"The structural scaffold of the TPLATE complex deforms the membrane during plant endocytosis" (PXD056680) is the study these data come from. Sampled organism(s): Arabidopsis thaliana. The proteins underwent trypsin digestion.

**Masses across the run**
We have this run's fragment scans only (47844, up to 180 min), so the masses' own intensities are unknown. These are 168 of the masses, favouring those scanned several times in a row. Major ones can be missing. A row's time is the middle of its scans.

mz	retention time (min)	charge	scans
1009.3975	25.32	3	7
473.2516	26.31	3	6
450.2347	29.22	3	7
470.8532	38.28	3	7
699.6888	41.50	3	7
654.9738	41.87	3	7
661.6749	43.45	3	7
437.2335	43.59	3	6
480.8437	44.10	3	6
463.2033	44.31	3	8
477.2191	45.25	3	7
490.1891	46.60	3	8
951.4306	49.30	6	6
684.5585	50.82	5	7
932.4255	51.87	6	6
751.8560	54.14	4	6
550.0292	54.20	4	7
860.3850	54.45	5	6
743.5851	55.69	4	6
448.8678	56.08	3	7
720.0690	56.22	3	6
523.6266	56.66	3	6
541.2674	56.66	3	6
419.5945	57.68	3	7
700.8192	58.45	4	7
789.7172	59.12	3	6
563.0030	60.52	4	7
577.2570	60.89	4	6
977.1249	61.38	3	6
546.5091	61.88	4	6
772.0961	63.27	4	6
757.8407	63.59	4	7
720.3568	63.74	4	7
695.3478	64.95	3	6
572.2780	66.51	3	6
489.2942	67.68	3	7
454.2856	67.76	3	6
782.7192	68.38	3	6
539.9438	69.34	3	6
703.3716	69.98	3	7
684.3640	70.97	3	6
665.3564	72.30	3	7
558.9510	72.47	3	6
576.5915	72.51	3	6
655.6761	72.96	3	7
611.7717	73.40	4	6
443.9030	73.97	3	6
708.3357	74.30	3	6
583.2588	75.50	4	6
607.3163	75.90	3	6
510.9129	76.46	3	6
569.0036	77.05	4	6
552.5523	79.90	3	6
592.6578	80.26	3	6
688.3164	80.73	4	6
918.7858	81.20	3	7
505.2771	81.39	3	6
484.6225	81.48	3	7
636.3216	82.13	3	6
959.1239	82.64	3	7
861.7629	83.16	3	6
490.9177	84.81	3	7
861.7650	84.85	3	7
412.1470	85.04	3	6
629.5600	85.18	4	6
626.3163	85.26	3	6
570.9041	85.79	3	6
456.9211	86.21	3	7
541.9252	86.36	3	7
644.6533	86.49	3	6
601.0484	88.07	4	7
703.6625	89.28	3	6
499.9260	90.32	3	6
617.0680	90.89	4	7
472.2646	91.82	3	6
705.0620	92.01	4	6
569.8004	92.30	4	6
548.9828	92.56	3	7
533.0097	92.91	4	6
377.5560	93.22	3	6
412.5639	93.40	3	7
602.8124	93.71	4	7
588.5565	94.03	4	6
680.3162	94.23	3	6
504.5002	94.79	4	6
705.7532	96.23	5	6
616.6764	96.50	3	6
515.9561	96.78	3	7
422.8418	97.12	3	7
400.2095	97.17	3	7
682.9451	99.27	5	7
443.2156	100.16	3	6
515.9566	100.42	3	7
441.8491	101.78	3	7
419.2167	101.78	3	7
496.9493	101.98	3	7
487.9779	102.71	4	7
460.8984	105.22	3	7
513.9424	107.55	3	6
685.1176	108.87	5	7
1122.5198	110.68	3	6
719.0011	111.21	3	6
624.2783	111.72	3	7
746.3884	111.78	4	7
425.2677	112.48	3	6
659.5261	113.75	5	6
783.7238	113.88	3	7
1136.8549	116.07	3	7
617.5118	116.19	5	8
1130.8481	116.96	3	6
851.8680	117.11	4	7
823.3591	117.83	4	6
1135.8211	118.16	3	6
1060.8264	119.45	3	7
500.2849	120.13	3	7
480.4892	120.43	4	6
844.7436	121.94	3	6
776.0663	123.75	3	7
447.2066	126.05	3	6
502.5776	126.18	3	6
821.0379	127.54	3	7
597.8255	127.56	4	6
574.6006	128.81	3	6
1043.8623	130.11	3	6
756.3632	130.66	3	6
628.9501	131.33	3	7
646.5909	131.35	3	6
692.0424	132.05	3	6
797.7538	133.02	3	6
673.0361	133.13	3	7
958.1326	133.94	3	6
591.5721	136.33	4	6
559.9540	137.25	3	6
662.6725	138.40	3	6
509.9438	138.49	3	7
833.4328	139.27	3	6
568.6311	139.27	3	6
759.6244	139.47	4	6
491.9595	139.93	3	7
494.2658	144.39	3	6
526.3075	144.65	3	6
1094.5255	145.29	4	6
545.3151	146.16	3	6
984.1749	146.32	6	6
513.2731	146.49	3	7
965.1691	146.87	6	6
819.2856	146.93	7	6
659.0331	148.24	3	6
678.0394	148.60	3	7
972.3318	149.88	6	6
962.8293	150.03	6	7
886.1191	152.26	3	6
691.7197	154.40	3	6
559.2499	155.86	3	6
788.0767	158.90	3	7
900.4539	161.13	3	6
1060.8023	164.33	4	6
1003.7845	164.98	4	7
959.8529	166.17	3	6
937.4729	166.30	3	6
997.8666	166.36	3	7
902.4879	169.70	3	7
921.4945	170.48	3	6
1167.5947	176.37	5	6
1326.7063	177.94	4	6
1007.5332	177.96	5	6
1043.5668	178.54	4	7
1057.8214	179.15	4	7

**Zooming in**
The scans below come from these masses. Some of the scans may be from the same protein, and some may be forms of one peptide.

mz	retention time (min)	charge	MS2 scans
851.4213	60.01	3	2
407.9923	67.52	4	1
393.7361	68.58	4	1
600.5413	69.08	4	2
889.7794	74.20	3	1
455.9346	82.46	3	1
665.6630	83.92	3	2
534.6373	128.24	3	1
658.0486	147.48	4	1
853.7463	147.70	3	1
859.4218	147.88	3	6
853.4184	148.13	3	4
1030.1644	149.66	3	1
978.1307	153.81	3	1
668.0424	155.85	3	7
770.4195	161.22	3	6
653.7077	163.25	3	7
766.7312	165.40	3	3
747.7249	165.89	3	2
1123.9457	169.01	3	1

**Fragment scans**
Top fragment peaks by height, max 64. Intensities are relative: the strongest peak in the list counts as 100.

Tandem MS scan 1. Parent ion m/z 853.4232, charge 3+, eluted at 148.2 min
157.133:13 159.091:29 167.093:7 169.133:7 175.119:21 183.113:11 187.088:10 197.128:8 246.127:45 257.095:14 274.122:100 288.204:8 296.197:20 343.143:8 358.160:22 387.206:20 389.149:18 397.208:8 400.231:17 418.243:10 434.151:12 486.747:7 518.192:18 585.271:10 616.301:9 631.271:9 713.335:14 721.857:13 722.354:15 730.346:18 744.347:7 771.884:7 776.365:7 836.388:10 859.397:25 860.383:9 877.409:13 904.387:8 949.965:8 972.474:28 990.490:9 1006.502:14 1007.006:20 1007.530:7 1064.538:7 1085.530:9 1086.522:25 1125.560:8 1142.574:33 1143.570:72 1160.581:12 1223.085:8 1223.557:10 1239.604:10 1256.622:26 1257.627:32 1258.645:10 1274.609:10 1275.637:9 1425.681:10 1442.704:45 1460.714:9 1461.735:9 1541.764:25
Rank 1: unassigned

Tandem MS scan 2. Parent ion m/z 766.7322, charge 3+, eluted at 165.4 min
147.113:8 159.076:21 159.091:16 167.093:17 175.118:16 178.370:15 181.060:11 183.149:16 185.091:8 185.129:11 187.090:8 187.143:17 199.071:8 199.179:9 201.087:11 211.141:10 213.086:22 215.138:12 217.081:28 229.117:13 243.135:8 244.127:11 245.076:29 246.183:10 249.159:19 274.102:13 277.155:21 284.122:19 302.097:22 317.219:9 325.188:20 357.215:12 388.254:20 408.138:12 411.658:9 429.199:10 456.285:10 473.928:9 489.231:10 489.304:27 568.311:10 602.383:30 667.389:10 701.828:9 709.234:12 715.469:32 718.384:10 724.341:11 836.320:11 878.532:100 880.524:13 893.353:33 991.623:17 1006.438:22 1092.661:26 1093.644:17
Rank 1: DEYDE[+57.0215]LALAETIYIITAAVK
Posterior probability: 0.30
Could also be: [+57.0215]-DEYDELALAETIYIITAAVK [0.20]; DEYD[+57.0215]ELALAETIYIITAAVK [0.15]; DE[+57.0215]YDELALAETIYIITAAVK [0.05]; none of these [0.30]
Interpreted peaks (first sequence): 147.113 is y1 | 185.129 is int. LA | 187.143 is int. TI-28 | 201.087 is int. AE | 215.138 is int. TI | 217.081 is a2 | 244.127 is int. TAA | 245.076 is b2 | 246.183 is y2 | 249.159 is int. IY-28 | 274.102 is int. DE[+57.0215]-28 | 277.155 is int. IY | 302.097 is int. DE[+57.0215] | 317.219 is y3 | 357.215 is int. ITAA | 388.254 is y4 | 408.138 is b3 | 489.304 is y5 | 602.383 is y6 | 709.234 is b5 | 715.469 is y7 | 878.532 is y8 | 893.353 is b7 | 991.623 is y9 | 1006.438 is b8 | 1092.661 is y10

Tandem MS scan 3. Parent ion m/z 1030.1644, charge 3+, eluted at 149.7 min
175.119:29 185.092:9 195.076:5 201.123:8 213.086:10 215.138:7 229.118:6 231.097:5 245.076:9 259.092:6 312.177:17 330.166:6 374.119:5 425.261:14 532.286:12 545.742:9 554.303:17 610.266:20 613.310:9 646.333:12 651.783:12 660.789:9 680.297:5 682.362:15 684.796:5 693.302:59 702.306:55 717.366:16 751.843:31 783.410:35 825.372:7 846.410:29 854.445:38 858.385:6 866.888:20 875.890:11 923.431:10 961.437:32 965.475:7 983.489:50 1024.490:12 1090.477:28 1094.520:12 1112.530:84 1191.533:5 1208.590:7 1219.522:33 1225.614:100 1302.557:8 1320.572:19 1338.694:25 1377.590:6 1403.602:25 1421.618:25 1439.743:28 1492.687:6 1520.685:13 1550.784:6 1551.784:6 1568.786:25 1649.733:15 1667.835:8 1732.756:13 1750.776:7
Rank 1: RFEVNAEDEETTVETILEEATQEIHR
Posterior probability: 0.99
Interpreted peaks: 175.119 is y1 | 201.123 is int. TV | 213.086 is int. ET-18 | 215.138 is int. TI | 229.118 is int. EV | 231.097 is int. ET | 245.076 is int. ED | 259.092 is int. EE | 312.177 is y2 | 330.166 is int. TVE | 374.119 is int. EDE | 425.261 is y3 | 532.286 is b4 | 545.742 is b9^2+ | 554.303 is y4 | 610.266 is b10^2+ | 613.310 is y10^2+ | 646.333 is b5 | 651.783 is b11-18^2+ | 660.789 is b11^2+ | 682.362 is y5 | 702.306 is b12-18^2+ | 717.366 is b6 | 751.843 is b13-18^2+ | 783.410 is y6 | 825.372 is b14^2+ | 846.410 is b7 | 854.445 is y7 | 866.888 is b15-18^2+ | 875.890 is b15^2+ | 923.431 is b16-18^2+ | 961.437 is b8 | 965.475 is y8-18 | 983.489 is y8 | 1024.490 is precursor-17^3+ | 1090.477 is b9 | 1094.520 is y9-18 | 1112.530 is y9 | 1191.533 is a10 | 1208.590 is y10-17 | 1219.522 is b10 | 1225.614 is y10 | 1302.557 is b11-18 | 1320.572 is b11 | 1338.694 is y11 | 1403.602 is b12-18 | 1421.618 is b12 | 1439.743 is y12 | 1492.687 is a13 | 1520.685 is b13 | 1550.784 is y13-18 | 1551.784 is y13-18 isotope | 1568.786 is y13 | 1649.733 is b14 | 1732.756 is b15-18 | 1750.776 is b15

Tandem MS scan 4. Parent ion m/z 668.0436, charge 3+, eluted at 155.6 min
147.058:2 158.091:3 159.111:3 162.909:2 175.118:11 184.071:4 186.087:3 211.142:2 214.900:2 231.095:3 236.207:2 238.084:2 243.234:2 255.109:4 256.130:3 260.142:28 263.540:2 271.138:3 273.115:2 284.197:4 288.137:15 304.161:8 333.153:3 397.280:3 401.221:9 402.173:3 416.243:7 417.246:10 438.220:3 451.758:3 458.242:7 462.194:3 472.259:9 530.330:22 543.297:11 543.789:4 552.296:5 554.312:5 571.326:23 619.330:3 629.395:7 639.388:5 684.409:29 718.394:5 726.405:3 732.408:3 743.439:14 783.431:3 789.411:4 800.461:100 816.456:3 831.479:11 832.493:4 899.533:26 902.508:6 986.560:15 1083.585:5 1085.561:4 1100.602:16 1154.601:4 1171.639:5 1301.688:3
Rank 1: [+43.0058]-MILAVLFANSVGNVLIER
Posterior probability: 0.80
Could also be: none of these [0.20]
Interpreted peaks: 147.058 is a1 | 158.091 is y1-17 | 175.118 is y1 | 186.087 is int. AN | 260.142 is a2 | 271.138 is int. VGN | 284.197 is int. LAV | 288.137 is b2 | 304.161 is y2 | 333.153 is int. FAN | 397.280 is int. ILAV | 401.221 is b3 | 417.246 is y3 | 472.259 is b4 | 530.330 is y4 | 571.326 is b5 | 629.395 is y5 | 684.409 is b6 | 726.405 is y6-17 | 743.439 is y6 | 783.431 is y7-17 | 800.461 is y7 | 831.479 is b7 | 899.533 is y8 | 902.508 is b8 | 986.560 is y9 | 1083.585 is y10-17 | 1100.602 is y10 | 1154.601 is y11-17 | 1171.639 is y11 | 1301.688 is y12-17

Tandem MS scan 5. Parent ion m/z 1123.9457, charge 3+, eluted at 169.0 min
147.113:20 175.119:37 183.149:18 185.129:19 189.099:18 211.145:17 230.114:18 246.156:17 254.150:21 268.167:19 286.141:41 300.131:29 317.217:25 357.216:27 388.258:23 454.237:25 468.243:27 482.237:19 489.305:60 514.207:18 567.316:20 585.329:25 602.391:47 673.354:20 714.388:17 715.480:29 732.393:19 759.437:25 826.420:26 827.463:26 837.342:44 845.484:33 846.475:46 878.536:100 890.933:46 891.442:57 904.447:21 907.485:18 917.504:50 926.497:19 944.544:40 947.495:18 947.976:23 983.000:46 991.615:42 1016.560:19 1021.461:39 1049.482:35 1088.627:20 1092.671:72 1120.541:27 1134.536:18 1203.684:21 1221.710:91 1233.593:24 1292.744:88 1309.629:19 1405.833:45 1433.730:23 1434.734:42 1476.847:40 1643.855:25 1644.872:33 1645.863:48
Rank 1: LGDVSIFLVGKDEYDELALAETIYIITAAVK
Posterior probability: 0.99
Interpreted peaks: 147.113 is y1 | 185.129 is int. LA | 286.141 is b3 | 317.217 is y3 | 357.216 is int. ITAA | 388.258 is y4 | 454.237 is b5-18 | 489.305 is y5 | 567.316 is b6-18 | 585.329 is b6 | 602.391 is y6 | 714.388 is b7-18 | 715.480 is y7 | 732.393 is b7 | 826.420 is b15^2+ | 827.463 is b8-18 | 845.484 is b8 | 878.536 is y8 | 890.933 is b16^2+ | 891.442 is b16^2+ isotope | 917.504 is y17^2+ | 944.544 is b9 | 947.495 is b17^2+ | 983.000 is b18^2+ | 991.615 is y9 | 1092.671 is y10 | 1203.684 is y11-18 | 1221.710 is y11 | 1292.744 is y12 | 1405.833 is y13 | 1476.847 is y14

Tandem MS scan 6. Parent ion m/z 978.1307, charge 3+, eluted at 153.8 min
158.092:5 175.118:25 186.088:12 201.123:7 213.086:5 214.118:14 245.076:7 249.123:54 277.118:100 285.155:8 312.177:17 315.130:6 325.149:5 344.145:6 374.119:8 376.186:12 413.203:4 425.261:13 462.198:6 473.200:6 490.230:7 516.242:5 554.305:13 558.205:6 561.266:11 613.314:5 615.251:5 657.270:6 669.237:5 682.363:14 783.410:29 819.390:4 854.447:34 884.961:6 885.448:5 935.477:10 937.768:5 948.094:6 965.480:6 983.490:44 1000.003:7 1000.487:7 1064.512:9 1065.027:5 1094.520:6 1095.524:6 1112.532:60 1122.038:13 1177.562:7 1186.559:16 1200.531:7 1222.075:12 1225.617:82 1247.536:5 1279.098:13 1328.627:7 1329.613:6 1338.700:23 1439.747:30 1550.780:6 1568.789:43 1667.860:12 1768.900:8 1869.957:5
Against scan 3, this peptide measures about 156.10 Da lighter. The peaks in common include scan 3's y7, y8, y9, y10, y10^2+, y11, y12 and y13. Moved by the same mass: scan 3's b4 to 376.186 (b3 here), b5 to 490.230 (b4 here), b6 to 561.266 (b5 here).
Rank 1: FEVNAEDEETTVETILEEATQEIHR
Posterior probability: 0.99
Interpreted peaks: 158.092 is y1-17 | 175.118 is y1 | 186.088 is int. NA | 201.123 is int. TV | 214.118 is int. VN | 245.076 is int. ED | 249.123 is a2 | 277.118 is b2 | 285.155 is int. VNA | 312.177 is y2 | 315.130 is int. NAE | 374.119 is int. EDE | 376.186 is b3 | 425.261 is y3 | 473.200 is b4-17 | 490.230 is b4 | 554.305 is y4 | 561.266 is b5 | 613.314 is y10^2+ | 682.363 is y5 | 783.410 is y6 | 854.447 is y7 | 884.961 is y15^2+ | 935.477 is y16^2+ | 965.480 is y8-18 | 983.490 is y8 | 1000.003 is y17^2+ | 1094.520 is y9-18 | 1095.524 is y9-18 isotope | 1112.532 is y9 | 1122.038 is y19^2+ | 1177.562 is y20-18^2+ | 1186.559 is y20^2+ | 1222.075 is y21^2+ | 1225.617 is y10 | 1279.098 is y22^2+ | 1328.627 is y23^2+ | 1338.700 is y11 | 1439.747 is y12 | 1550.780 is y13-18 | 1568.789 is y13 | 1667.860 is y14 | 1768.900 is y15 | 1869.957 is y16

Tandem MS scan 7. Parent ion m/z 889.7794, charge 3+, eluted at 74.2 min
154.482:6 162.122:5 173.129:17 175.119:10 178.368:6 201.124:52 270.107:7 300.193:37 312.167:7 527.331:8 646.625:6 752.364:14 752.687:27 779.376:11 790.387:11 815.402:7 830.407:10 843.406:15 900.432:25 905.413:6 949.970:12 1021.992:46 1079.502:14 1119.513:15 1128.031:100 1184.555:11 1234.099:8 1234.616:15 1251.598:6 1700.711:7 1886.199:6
Rank 1: TVVLPDGSVNGAGSVNGYHSDVVPGRN
Posterior probability: 0.90
Interpreted peaks: 173.129 is a2 | 201.124 is b2 | 270.107 is int. PDG | 300.193 is b3 | 779.376 is y15^2+ | 843.406 is y17^2+ | 900.432 is y18^2+ | 949.970 is y19^2+ | 1021.992 is y21^2+ | 1079.502 is y22^2+ | 1119.513 is y23-17^2+ | 1128.031 is y23^2+ | 1234.099 is y25^2+

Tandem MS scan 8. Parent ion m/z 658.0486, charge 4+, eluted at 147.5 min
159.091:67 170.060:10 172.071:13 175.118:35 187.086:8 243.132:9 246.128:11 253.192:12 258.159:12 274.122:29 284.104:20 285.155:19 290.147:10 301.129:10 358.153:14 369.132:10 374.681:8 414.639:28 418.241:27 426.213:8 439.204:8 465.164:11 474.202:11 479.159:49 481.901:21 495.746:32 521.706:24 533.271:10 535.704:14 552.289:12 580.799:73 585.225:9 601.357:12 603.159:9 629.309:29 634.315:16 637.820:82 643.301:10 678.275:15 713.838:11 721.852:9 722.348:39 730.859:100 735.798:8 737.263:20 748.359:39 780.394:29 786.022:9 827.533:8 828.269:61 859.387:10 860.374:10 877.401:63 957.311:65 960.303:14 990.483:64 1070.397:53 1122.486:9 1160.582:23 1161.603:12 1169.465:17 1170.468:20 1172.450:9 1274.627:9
Rank 1: IC[+57.0215]LC[+57.0215]LDEIVWNGLLENTDKDR and an iron(III) ion in place of three protons (+52.911 Da), position not fixed by the fragments
Posterior probability: 0.90
Interpreted peaks: 159.091 is imm W | 172.071 is int. NG | 175.118 is y1 | 243.132 is int. EI | 246.128 is a2 | 274.122 is b2 | 285.155 is int. NGL | 290.147 is y2 | 301.129 is int. WN | 358.153 is int. WNG | 374.681 is y6^2+ | 418.241 is y3 | 439.204 is y7^2+ | 495.746 is y8^2+ | 533.271 is y4 | 552.289 is y9^2+ | 580.799 is y10^2+ | 629.309 is y11-17^2+ | 634.315 is y5 | 637.820 is y11^2+ | 721.852 is y12-18^2+ | 722.348 is y12-17^2+ | 730.859 is y12^2+ | 748.359 is y6 | 780.394 is y13^2+ | 786.022 is y19^3+ | 828.269 is b6 | 859.387 is y7-18 | 860.374 is y7-17 | 877.401 is y7 | 957.311 is b7 | 990.483 is y8 | 1070.397 is b8 | 1160.582 is y10 | 1169.465 is b9 | 1170.468 is b9 isotope | 1274.627 is y11

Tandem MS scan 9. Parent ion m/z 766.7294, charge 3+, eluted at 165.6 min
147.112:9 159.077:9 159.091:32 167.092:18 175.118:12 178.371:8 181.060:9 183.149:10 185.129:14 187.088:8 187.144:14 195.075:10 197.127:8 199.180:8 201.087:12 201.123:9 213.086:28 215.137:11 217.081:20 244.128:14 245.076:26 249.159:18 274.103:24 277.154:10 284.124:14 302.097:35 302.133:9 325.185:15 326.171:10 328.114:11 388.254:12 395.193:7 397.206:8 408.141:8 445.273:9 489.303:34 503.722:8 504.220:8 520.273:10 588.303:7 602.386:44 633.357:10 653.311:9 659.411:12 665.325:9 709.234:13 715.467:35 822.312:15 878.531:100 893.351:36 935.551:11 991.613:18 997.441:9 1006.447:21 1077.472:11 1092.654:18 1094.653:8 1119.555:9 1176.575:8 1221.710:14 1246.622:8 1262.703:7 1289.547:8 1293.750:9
Rank 1: DEYDE[+57.0215]LALAETIYIITAAVK
Posterior probability: 0.40
Could also be: DEYD[+57.0215]ELALAETIYIITAAVK [0.15]; [+57.0215]-DEYDELALAETIYIITAAVK [0.10]; DE[+57.0215]YDELALAETIYIITAAVK [0.05]; none of these [0.30]
Interpreted peaks (first sequence): 147.112 is y1 | 185.129 is int. LA | 187.144 is int. TI-28 | 197.127 is int. TI-18 | 201.087 is int. AE | 215.137 is int. TI | 217.081 is a2 | 244.128 is int. TAA | 245.076 is b2 | 249.159 is int. IY-28 | 274.103 is int. DE[+57.0215]-28 | 277.154 is int. IY | 284.124 is int. AET-18 | 302.097 is int. DE[+57.0215] | 302.133 is int. AET | 388.254 is y4 | 408.141 is b3 | 489.303 is y5 | 602.386 is y6 | 709.234 is b5 | 715.467 is y7 | 822.312 is b6 | 878.531 is y8 | 893.351 is b7 | 991.613 is y9 | 1006.447 is b8 | 1077.472 is b9 | 1092.654 is y10 | 1221.710 is y11 | 1289.547 is b11-18

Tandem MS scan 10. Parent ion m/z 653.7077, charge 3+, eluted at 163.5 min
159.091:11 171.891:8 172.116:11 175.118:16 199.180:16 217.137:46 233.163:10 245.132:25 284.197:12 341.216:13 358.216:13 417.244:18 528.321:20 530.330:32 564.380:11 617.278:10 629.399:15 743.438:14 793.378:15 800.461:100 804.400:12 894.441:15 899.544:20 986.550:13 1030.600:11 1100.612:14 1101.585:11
Rank 1: MILAVLFANSVGNVLIER
Posterior probability: 0.99
Interpreted peaks: 175.118 is y1 | 217.137 is a2 | 245.132 is b2 | 284.197 is int. LAV | 358.216 is b3 | 417.244 is y3 | 528.321 is b5 | 530.330 is y4 | 629.399 is y5 | 743.438 is y6 | 800.461 is y7 | 986.550 is y9 | 1100.612 is y10

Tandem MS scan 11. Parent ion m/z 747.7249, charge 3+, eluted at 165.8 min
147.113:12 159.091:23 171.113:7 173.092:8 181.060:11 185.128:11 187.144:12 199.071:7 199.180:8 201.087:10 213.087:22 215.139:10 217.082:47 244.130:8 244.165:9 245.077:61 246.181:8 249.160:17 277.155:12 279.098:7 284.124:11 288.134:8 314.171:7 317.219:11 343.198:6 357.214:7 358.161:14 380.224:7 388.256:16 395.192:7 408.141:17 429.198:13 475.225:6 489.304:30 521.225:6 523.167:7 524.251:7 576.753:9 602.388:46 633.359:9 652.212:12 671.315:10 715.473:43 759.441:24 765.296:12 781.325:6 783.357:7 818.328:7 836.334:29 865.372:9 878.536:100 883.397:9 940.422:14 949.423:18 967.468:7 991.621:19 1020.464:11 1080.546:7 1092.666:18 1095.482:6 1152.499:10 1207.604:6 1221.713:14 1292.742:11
Compared with scan 5, the neutral mass is about 1128.66 Da lighter. Recurring here: scan 5's y5, y6, y7, y8, y9, y10, y11 and y12.
Rank 1: DEYDELALAETIYIITAAVK
Posterior probability: 0.99
Interpreted peaks: 147.113 is y1 | 171.113 is int. AV | 173.092 is int. TA | 185.128 is int. LA | 187.144 is int. TI-28 | 201.087 is int. AE | 215.139 is int. TI | 217.082 is a2 | 244.130 is int. TAA | 245.077 is b2 | 246.181 is y2 | 249.160 is int. IY-28 | 277.155 is int. IY | 279.098 is int. YD | 314.171 is int. ELA | 317.219 is y3 | 343.198 is int. TAAV | 357.214 is int. ITAA | 358.161 is int. DEL | 388.256 is y4 | 408.141 is b3 | 429.198 is int. DELA | 489.304 is y5 | 521.225 is int. YDEL | 523.167 is b4 | 602.388 is y6 | 652.212 is b5 | 715.473 is y7 | 765.296 is b6 | 818.328 is b7-18 | 836.334 is b7 | 878.536 is y8 | 949.423 is b8 | 991.621 is y9 | 1020.464 is b9 | 1092.666 is y10 | 1221.713 is y11 | 1292.742 is y12

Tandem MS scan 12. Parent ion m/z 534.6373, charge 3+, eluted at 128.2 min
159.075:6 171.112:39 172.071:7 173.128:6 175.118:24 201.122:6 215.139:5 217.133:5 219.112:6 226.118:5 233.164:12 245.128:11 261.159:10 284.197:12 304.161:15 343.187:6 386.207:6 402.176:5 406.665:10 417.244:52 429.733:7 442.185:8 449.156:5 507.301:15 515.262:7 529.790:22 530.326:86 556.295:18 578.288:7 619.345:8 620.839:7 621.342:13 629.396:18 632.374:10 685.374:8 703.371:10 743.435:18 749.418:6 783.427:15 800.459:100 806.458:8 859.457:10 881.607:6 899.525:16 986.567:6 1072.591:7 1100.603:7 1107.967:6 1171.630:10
Against scan 10, the neutral mass is about 357.21 Da lighter. Shared peaks include that scan's y1, y3, y4, y5, y6, y7, y9 and y10. Shifted by that mass: scan 10's b5 to 171.112 (b2 here).
Rank 1: AVLFANSVGNVLIER
Posterior probability: 0.99
Interpreted peaks: 171.112 is b2 | 172.071 is int. GN | 175.118 is y1 | 219.112 is int. FA | 233.164 is int. LF-28 | 261.159 is int. LF | 284.197 is b3 | 304.161 is y2 | 417.244 is y3 | 530.326 is y4 | 629.396 is y5 | 703.371 is b7 | 743.435 is y6 | 783.427 is y7-17 | 800.459 is y7 | 859.457 is b9 | 899.525 is y8 | 986.567 is y9 | 1100.603 is y10 | 1171.630 is y11

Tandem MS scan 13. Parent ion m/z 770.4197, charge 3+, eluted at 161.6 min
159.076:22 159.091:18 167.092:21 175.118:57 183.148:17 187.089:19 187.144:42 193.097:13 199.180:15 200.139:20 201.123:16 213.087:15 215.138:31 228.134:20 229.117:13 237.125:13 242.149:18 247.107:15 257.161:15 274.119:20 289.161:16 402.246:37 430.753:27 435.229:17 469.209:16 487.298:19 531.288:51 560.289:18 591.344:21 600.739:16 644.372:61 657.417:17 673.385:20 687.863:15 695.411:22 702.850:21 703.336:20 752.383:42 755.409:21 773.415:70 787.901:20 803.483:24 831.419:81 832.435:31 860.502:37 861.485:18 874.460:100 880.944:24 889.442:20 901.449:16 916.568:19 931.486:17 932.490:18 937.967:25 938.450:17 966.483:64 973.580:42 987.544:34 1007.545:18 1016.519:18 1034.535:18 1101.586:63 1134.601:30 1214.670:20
Rank 1: unassigned

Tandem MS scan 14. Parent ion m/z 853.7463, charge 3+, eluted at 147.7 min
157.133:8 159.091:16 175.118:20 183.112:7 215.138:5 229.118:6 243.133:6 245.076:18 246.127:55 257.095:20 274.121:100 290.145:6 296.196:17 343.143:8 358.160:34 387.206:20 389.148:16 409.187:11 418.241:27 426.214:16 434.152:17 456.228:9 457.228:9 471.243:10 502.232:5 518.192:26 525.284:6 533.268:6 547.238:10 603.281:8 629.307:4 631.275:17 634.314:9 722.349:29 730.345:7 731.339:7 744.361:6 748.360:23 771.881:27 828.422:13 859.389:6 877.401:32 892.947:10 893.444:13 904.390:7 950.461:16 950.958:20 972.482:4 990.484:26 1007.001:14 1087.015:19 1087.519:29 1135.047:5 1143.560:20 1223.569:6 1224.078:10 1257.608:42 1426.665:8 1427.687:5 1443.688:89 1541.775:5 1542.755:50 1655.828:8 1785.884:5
Against scan 8, this peptide measures about 69.95 Da lighter. Recurring here: that scan's y1, y2, y3, y4, y5, y6, y7 and y8.
Rank 1: IC[+57.0215]LC[+57.0215]LDEIVWN[-17.0265]GLLENTDKDR
Posterior probability: 0.60
Could also be: none of these [0.40]
Interpreted peaks: 159.091 is imm W | 175.118 is y1 | 215.138 is int. EI-28 | 229.118 is int. LD | 243.133 is int. EI | 245.076 is int. DE | 246.127 is a2 | 274.121 is b2 | 290.145 is y2 | 358.160 is int. LDE | 387.206 is b3 | 389.148 is int. C[+57.0215]LD | 418.241 is y3 | 434.152 is int. C[+57.0215]LC[+57.0215] | 457.228 is int. DEIV | 471.243 is int. LDEI | 502.232 is int. LC[+57.0215]LD | 518.192 is int. C[+57.0215]LDE | 533.268 is y4 | 547.238 is b4 | 629.307 is y11^2+ | 634.314 is y5 | 722.349 is y12^2+ | 730.345 is y6-18 | 731.339 is y6-17 | 748.360 is y6 | 771.881 is y13^2+ | 828.422 is y14^2+ | 859.389 is y7-18 | 877.401 is y7 | 892.947 is y15^2+ | 893.444 is y15^2+ isotope | 904.390 is b7 | 950.461 is y16^2+ | 950.958 is y16^2+ isotope | 972.482 is y8-18 | 990.484 is y8 | 1007.001 is y17^2+ | 1087.015 is y18^2+ | 1087.519 is y18^2+ isotope | 1135.047 is y19-17^2+ | 1143.560 is y19^2+ | 1223.569 is y20^2+ | 1224.078 is y20^2+ isotope | 1257.608 is y11 | 1426.665 is y12-17 | 1443.688 is y12 | 1542.755 is y13 | 1655.828 is y14

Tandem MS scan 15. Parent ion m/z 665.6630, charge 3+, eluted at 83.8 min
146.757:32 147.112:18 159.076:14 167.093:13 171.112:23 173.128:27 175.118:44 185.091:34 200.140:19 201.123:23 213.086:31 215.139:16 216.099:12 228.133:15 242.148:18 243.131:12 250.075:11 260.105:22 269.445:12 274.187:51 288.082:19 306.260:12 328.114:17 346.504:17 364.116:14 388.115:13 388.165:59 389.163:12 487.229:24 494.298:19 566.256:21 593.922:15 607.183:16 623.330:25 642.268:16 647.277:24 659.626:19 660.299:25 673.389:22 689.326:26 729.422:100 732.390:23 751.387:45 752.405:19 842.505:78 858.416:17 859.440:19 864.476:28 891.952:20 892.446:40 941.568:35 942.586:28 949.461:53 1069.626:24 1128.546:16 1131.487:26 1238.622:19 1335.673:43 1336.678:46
Rank 1: PDDGFKPTSGEIQELSFK
Posterior probability: 0.99
Interpreted peaks: 147.112 is y1 | 185.091 is a2 | 213.086 is b2 | 288.082 is int. DDG | 328.114 is b3 | 494.298 is y4 | 566.256 is b11^2+ | 623.330 is y5 | 660.299 is b6 | 732.390 is y13^2+ | 751.387 is y6 | 858.416 is b8 | 864.476 is y7 | 891.952 is y16^2+ | 892.446 is y16^2+ isotope | 949.461 is y17^2+ | 1131.487 is b11 | 1238.622 is y11 | 1335.673 is y12 | 1336.678 is y12 isotope

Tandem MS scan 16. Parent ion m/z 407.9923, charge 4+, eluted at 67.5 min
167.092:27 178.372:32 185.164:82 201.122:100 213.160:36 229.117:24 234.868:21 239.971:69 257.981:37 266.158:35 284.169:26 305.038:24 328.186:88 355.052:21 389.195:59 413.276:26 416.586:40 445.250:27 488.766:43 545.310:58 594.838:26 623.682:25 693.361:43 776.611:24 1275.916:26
Rank 1: IVDIVLSH[+57.0215]QGIIHK
Posterior probability: 0.70
Could also be: none of these [0.30]
Interpreted peaks: 185.164 is a2 | 213.160 is b2 | 266.158 is y2-18 | 284.169 is y2 | 328.186 is b3 | 413.276 is int. IVLS | 445.250 is y7^2+ | 488.766 is y8^2+ | 545.310 is y9^2+ | 594.838 is y10^2+

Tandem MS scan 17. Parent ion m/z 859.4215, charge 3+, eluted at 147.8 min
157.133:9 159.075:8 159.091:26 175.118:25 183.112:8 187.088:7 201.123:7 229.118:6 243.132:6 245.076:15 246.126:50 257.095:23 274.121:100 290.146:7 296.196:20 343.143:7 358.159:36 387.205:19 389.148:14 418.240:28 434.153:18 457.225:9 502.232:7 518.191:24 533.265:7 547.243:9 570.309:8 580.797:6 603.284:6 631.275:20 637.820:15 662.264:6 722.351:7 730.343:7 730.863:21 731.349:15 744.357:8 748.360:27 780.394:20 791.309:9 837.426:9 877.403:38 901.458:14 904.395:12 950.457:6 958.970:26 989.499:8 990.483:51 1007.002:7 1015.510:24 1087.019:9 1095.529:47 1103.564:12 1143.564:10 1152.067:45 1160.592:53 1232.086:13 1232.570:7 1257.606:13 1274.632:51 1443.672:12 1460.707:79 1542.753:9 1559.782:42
Relative to scan 8, the neutral mass is about 52.92 Da lighter. Recurring here: scan 8's y7, y8, y10, y10^2+, y11, y11^2+, y12^2+ and y13^2+. Moved by the same mass: that scan's b7 to 904.395.
Rank 1: IC[+57.0215]LC[+57.0215]LDEIVWNGLLENTDKDR
Posterior probability: 0.99
Interpreted peaks: 159.091 is imm W | 175.118 is y1 | 201.123 is int. LD-28 | 229.118 is int. LD | 243.132 is int. EI | 245.076 is int. DE | 246.126 is a2 | 274.121 is b2 | 290.146 is y2 | 358.159 is int. LDE | 387.205 is b3 | 389.148 is int. C[+57.0215]LD | 418.240 is y3 | 434.153 is int. C[+57.0215]LC[+57.0215] | 457.225 is int. DEIV | 502.232 is int. LC[+57.0215]LD | 518.191 is int. C[+57.0215]LDE | 533.265 is y4 | 547.243 is b4 | 580.797 is y10^2+ | 637.820 is y11^2+ | 722.351 is y12-17^2+ | 730.343 is y6-18 | 730.863 is y12^2+ | 748.360 is y6 | 780.394 is y13^2+ | 877.403 is y7 | 901.458 is y15^2+ | 904.395 is b7 | 950.457 is y16-17^2+ | 958.970 is y16^2+ | 990.483 is y8 | 1007.002 is y17-17^2+ | 1015.510 is y17^2+ | 1087.019 is y18-17^2+ | 1095.529 is y18^2+ | 1103.564 is y9 | 1143.564 is y10-17 | 1152.067 is y19^2+ | 1160.592 is y10 | 1232.086 is y20^2+ | 1257.606 is y11-17 | 1274.632 is y11 | 1443.672 is y12-17 | 1460.707 is y12 | 1542.753 is y13-17 | 1559.782 is y13

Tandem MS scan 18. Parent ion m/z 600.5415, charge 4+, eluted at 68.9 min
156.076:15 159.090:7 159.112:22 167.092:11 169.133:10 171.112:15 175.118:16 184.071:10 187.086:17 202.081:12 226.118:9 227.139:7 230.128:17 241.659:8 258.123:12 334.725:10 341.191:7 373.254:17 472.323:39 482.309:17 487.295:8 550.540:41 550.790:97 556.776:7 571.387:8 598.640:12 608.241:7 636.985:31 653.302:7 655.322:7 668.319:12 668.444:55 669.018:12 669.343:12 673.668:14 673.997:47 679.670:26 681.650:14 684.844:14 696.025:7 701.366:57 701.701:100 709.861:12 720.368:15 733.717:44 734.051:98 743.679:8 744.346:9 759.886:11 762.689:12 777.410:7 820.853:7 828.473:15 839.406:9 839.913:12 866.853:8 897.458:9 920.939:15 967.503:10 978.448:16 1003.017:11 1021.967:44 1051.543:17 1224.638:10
Rank 1: LGSVSDYC[+57.0215]VH[+57.0215]HC[+57.0215]VC[+57.0215]PVVVVR
Posterior probability: 0.55
Could also be: LGSVSDYC[+57.0215]VHH[+57.0215]C[+57.0215]VC[+57.0215]PVVVVR [0.15]; none of these [0.30]
Interpreted peaks (first sequence): 171.112 is b2 | 175.118 is y1 | 334.725 is y6^2+ | 373.254 is y3 | 472.323 is y4 | 571.387 is y5 | 668.444 is y6 | 681.650 is y16^3+ | 709.861 is y11^2+ | 743.679 is y18^3+ | 762.689 is y19^3+ | 828.473 is y7 | 839.406 is y13^2+ | 839.913 is y13^2+ isotope | 920.939 is y14^2+ | 978.448 is y15^2+ | 1021.967 is y16^2+ | 1224.638 is y10

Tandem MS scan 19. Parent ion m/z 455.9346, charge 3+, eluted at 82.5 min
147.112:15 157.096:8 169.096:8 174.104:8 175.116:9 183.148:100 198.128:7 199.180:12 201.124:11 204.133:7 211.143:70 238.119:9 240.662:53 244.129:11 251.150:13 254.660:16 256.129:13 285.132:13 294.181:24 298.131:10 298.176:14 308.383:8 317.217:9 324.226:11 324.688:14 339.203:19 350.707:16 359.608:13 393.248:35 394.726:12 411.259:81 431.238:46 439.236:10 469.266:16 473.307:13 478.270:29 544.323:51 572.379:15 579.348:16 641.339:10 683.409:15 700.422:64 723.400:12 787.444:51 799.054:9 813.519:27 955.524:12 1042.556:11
Rank 1: PLLSPASGVIHFK
Posterior probability: 0.50
Could also be: PLISPASGVIHFK [0.50]
Interpreted peaks (first sequence): 147.112 is y1 | 157.096 is int. GV | 169.096 is int. PA | 183.148 is a2 | 201.124 is int. LS | 211.143 is b2 | 238.119 is int. SPA-18 | 244.129 is int. SGV | 251.150 is int. IH | 256.129 is int. SPA | 285.132 is int. HF | 294.181 is y2 | 298.176 is int. LSP | 324.226 is b3 | 350.707 is y6^2+ | 393.248 is b4-18 | 411.259 is b4 | 431.238 is y3 | 469.266 is y9-18^2+ | 478.270 is y9^2+ | 544.323 is y4 | 579.348 is b6 | 723.400 is b8 | 787.444 is y7 | 955.524 is y9 | 1042.556 is y10

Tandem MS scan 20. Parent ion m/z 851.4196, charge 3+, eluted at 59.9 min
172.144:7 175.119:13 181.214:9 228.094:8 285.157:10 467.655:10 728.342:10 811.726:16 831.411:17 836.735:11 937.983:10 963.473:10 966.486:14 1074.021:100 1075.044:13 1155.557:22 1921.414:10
Rank 1: unassigned

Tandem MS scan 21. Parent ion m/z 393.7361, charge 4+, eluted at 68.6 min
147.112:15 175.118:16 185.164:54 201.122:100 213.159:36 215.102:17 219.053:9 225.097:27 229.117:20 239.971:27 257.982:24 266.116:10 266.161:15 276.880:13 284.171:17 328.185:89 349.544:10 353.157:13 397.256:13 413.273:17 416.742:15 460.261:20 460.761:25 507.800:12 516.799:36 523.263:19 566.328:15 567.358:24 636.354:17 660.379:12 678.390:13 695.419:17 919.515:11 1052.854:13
Rank 1: IVDIVLSHQGIIHK
Posterior probability: 0.99
Interpreted peaks: 147.112 is y1 | 185.164 is a2 | 201.122 is int. LS | 213.159 is b2 | 215.102 is int. VD | 225.097 is int. SH | 229.117 is int. DI | 266.161 is y2-18 | 284.171 is y2 | 328.185 is b3 | 353.157 is int. SHQ | 397.256 is y3 | 413.273 is int. IVLS | 416.742 is y7^2+ | 460.261 is y8^2+ | 507.800 is y9-18^2+ | 516.799 is y9^2+ | 566.328 is y10^2+ | 567.358 is y5 | 678.390 is y6-17 | 695.419 is y6 | 919.515 is y8

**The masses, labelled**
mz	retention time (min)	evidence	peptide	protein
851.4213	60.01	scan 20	not assigned	-
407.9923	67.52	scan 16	IVDIVLSH[+57.0215]QGIIHK (uncertain)	ACC2, if the peptide is right
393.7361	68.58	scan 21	IVDIVLSHQGIIHK	ACC2
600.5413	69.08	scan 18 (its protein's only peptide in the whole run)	LGSVSDYC[+57.0215]VH[+57.0215]HC[+57.0215]VC[+57.0215]PVVVVR (uncertain)	PHOS32 (or a close relative), if the peptide is right (rests on one peptide)
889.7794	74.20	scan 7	TVVLPDGSVNGAGSVNGYHSDVVPGRN	ACC2
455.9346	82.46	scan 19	PLLSPASGVIHFK (I or L uncertain)	ACC2 (or a close relative)
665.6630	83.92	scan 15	PDDGFKPTSGEIQELSFK	ACC2
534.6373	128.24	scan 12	AVLFANSVGNVLIER	Coatomer subunit zeta (A0A7G2DVM6)
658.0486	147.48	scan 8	IC[+57.0215]LC[+57.0215]LDEIVWNGLLENTDKDR plus an iron(III) ion in place of three protons (+52.911 Da), site not determined	Coatomer subunit zeta (A0A7G2DVM6)
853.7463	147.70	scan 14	IC[+57.0215]LC[+57.0215]LDEIVWN[-17.0265]GLLENTDKDR (uncertain)	Coatomer subunit zeta (A0A7G2DVM6), if the peptide is right
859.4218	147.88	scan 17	IC[+57.0215]LC[+57.0215]LDEIVWNGLLENTDKDR	Coatomer subunit zeta (A0A7G2DVM6)
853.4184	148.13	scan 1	not assigned	-
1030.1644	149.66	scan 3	RFEVNAEDEETTVETILEEATQEIHR	ACC2
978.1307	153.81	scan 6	FEVNAEDEETTVETILEEATQEIHR	ACC2
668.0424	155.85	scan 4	[+43.0058]-MILAVLFANSVGNVLIER (uncertain)	Coatomer subunit zeta (A0A7G2DVM6), if the peptide is right
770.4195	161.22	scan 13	not assigned	-
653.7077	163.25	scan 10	MILAVLFANSVGNVLIER	Coatomer subunit zeta (A0A7G2DVM6)
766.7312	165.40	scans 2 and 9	DEYDE[+57.0215]LALAETIYIITAAVK (only a guess)	Coatomer subunit zeta (A0A7G2DVM6), if the peptide is right
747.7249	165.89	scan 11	DEYDELALAETIYIITAAVK	Coatomer subunit zeta (A0A7G2DVM6)
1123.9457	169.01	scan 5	LGDVSIFLVGKDEYDELALAETIYIITAAVK	Coatomer subunit zeta (A0A7G2DVM6)

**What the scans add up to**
- Scans 3, 6, 7, 15, 19 and 21: 6 peptides of Acetyl-CoA carboxylase 2 (ACC2, F4I1L3). These scans cover residues 96-122, 542-559, 817-829, 1044-1057 and 1491-1516 of its 2355 residues. 1 of the peptides could also come from a close relative. Scan 16 may belong here too.
- Scans 5, 8, 10, 11, 12 and 17: 5 peptides of Coatomer subunit zeta (AT9943_LOCUS1327, A0A7G2DVM6). These scans cover residues 40-57, 104-134 and 153-173 of its 186 residues. Scans 2, 4, 9 and 14 may belong here too.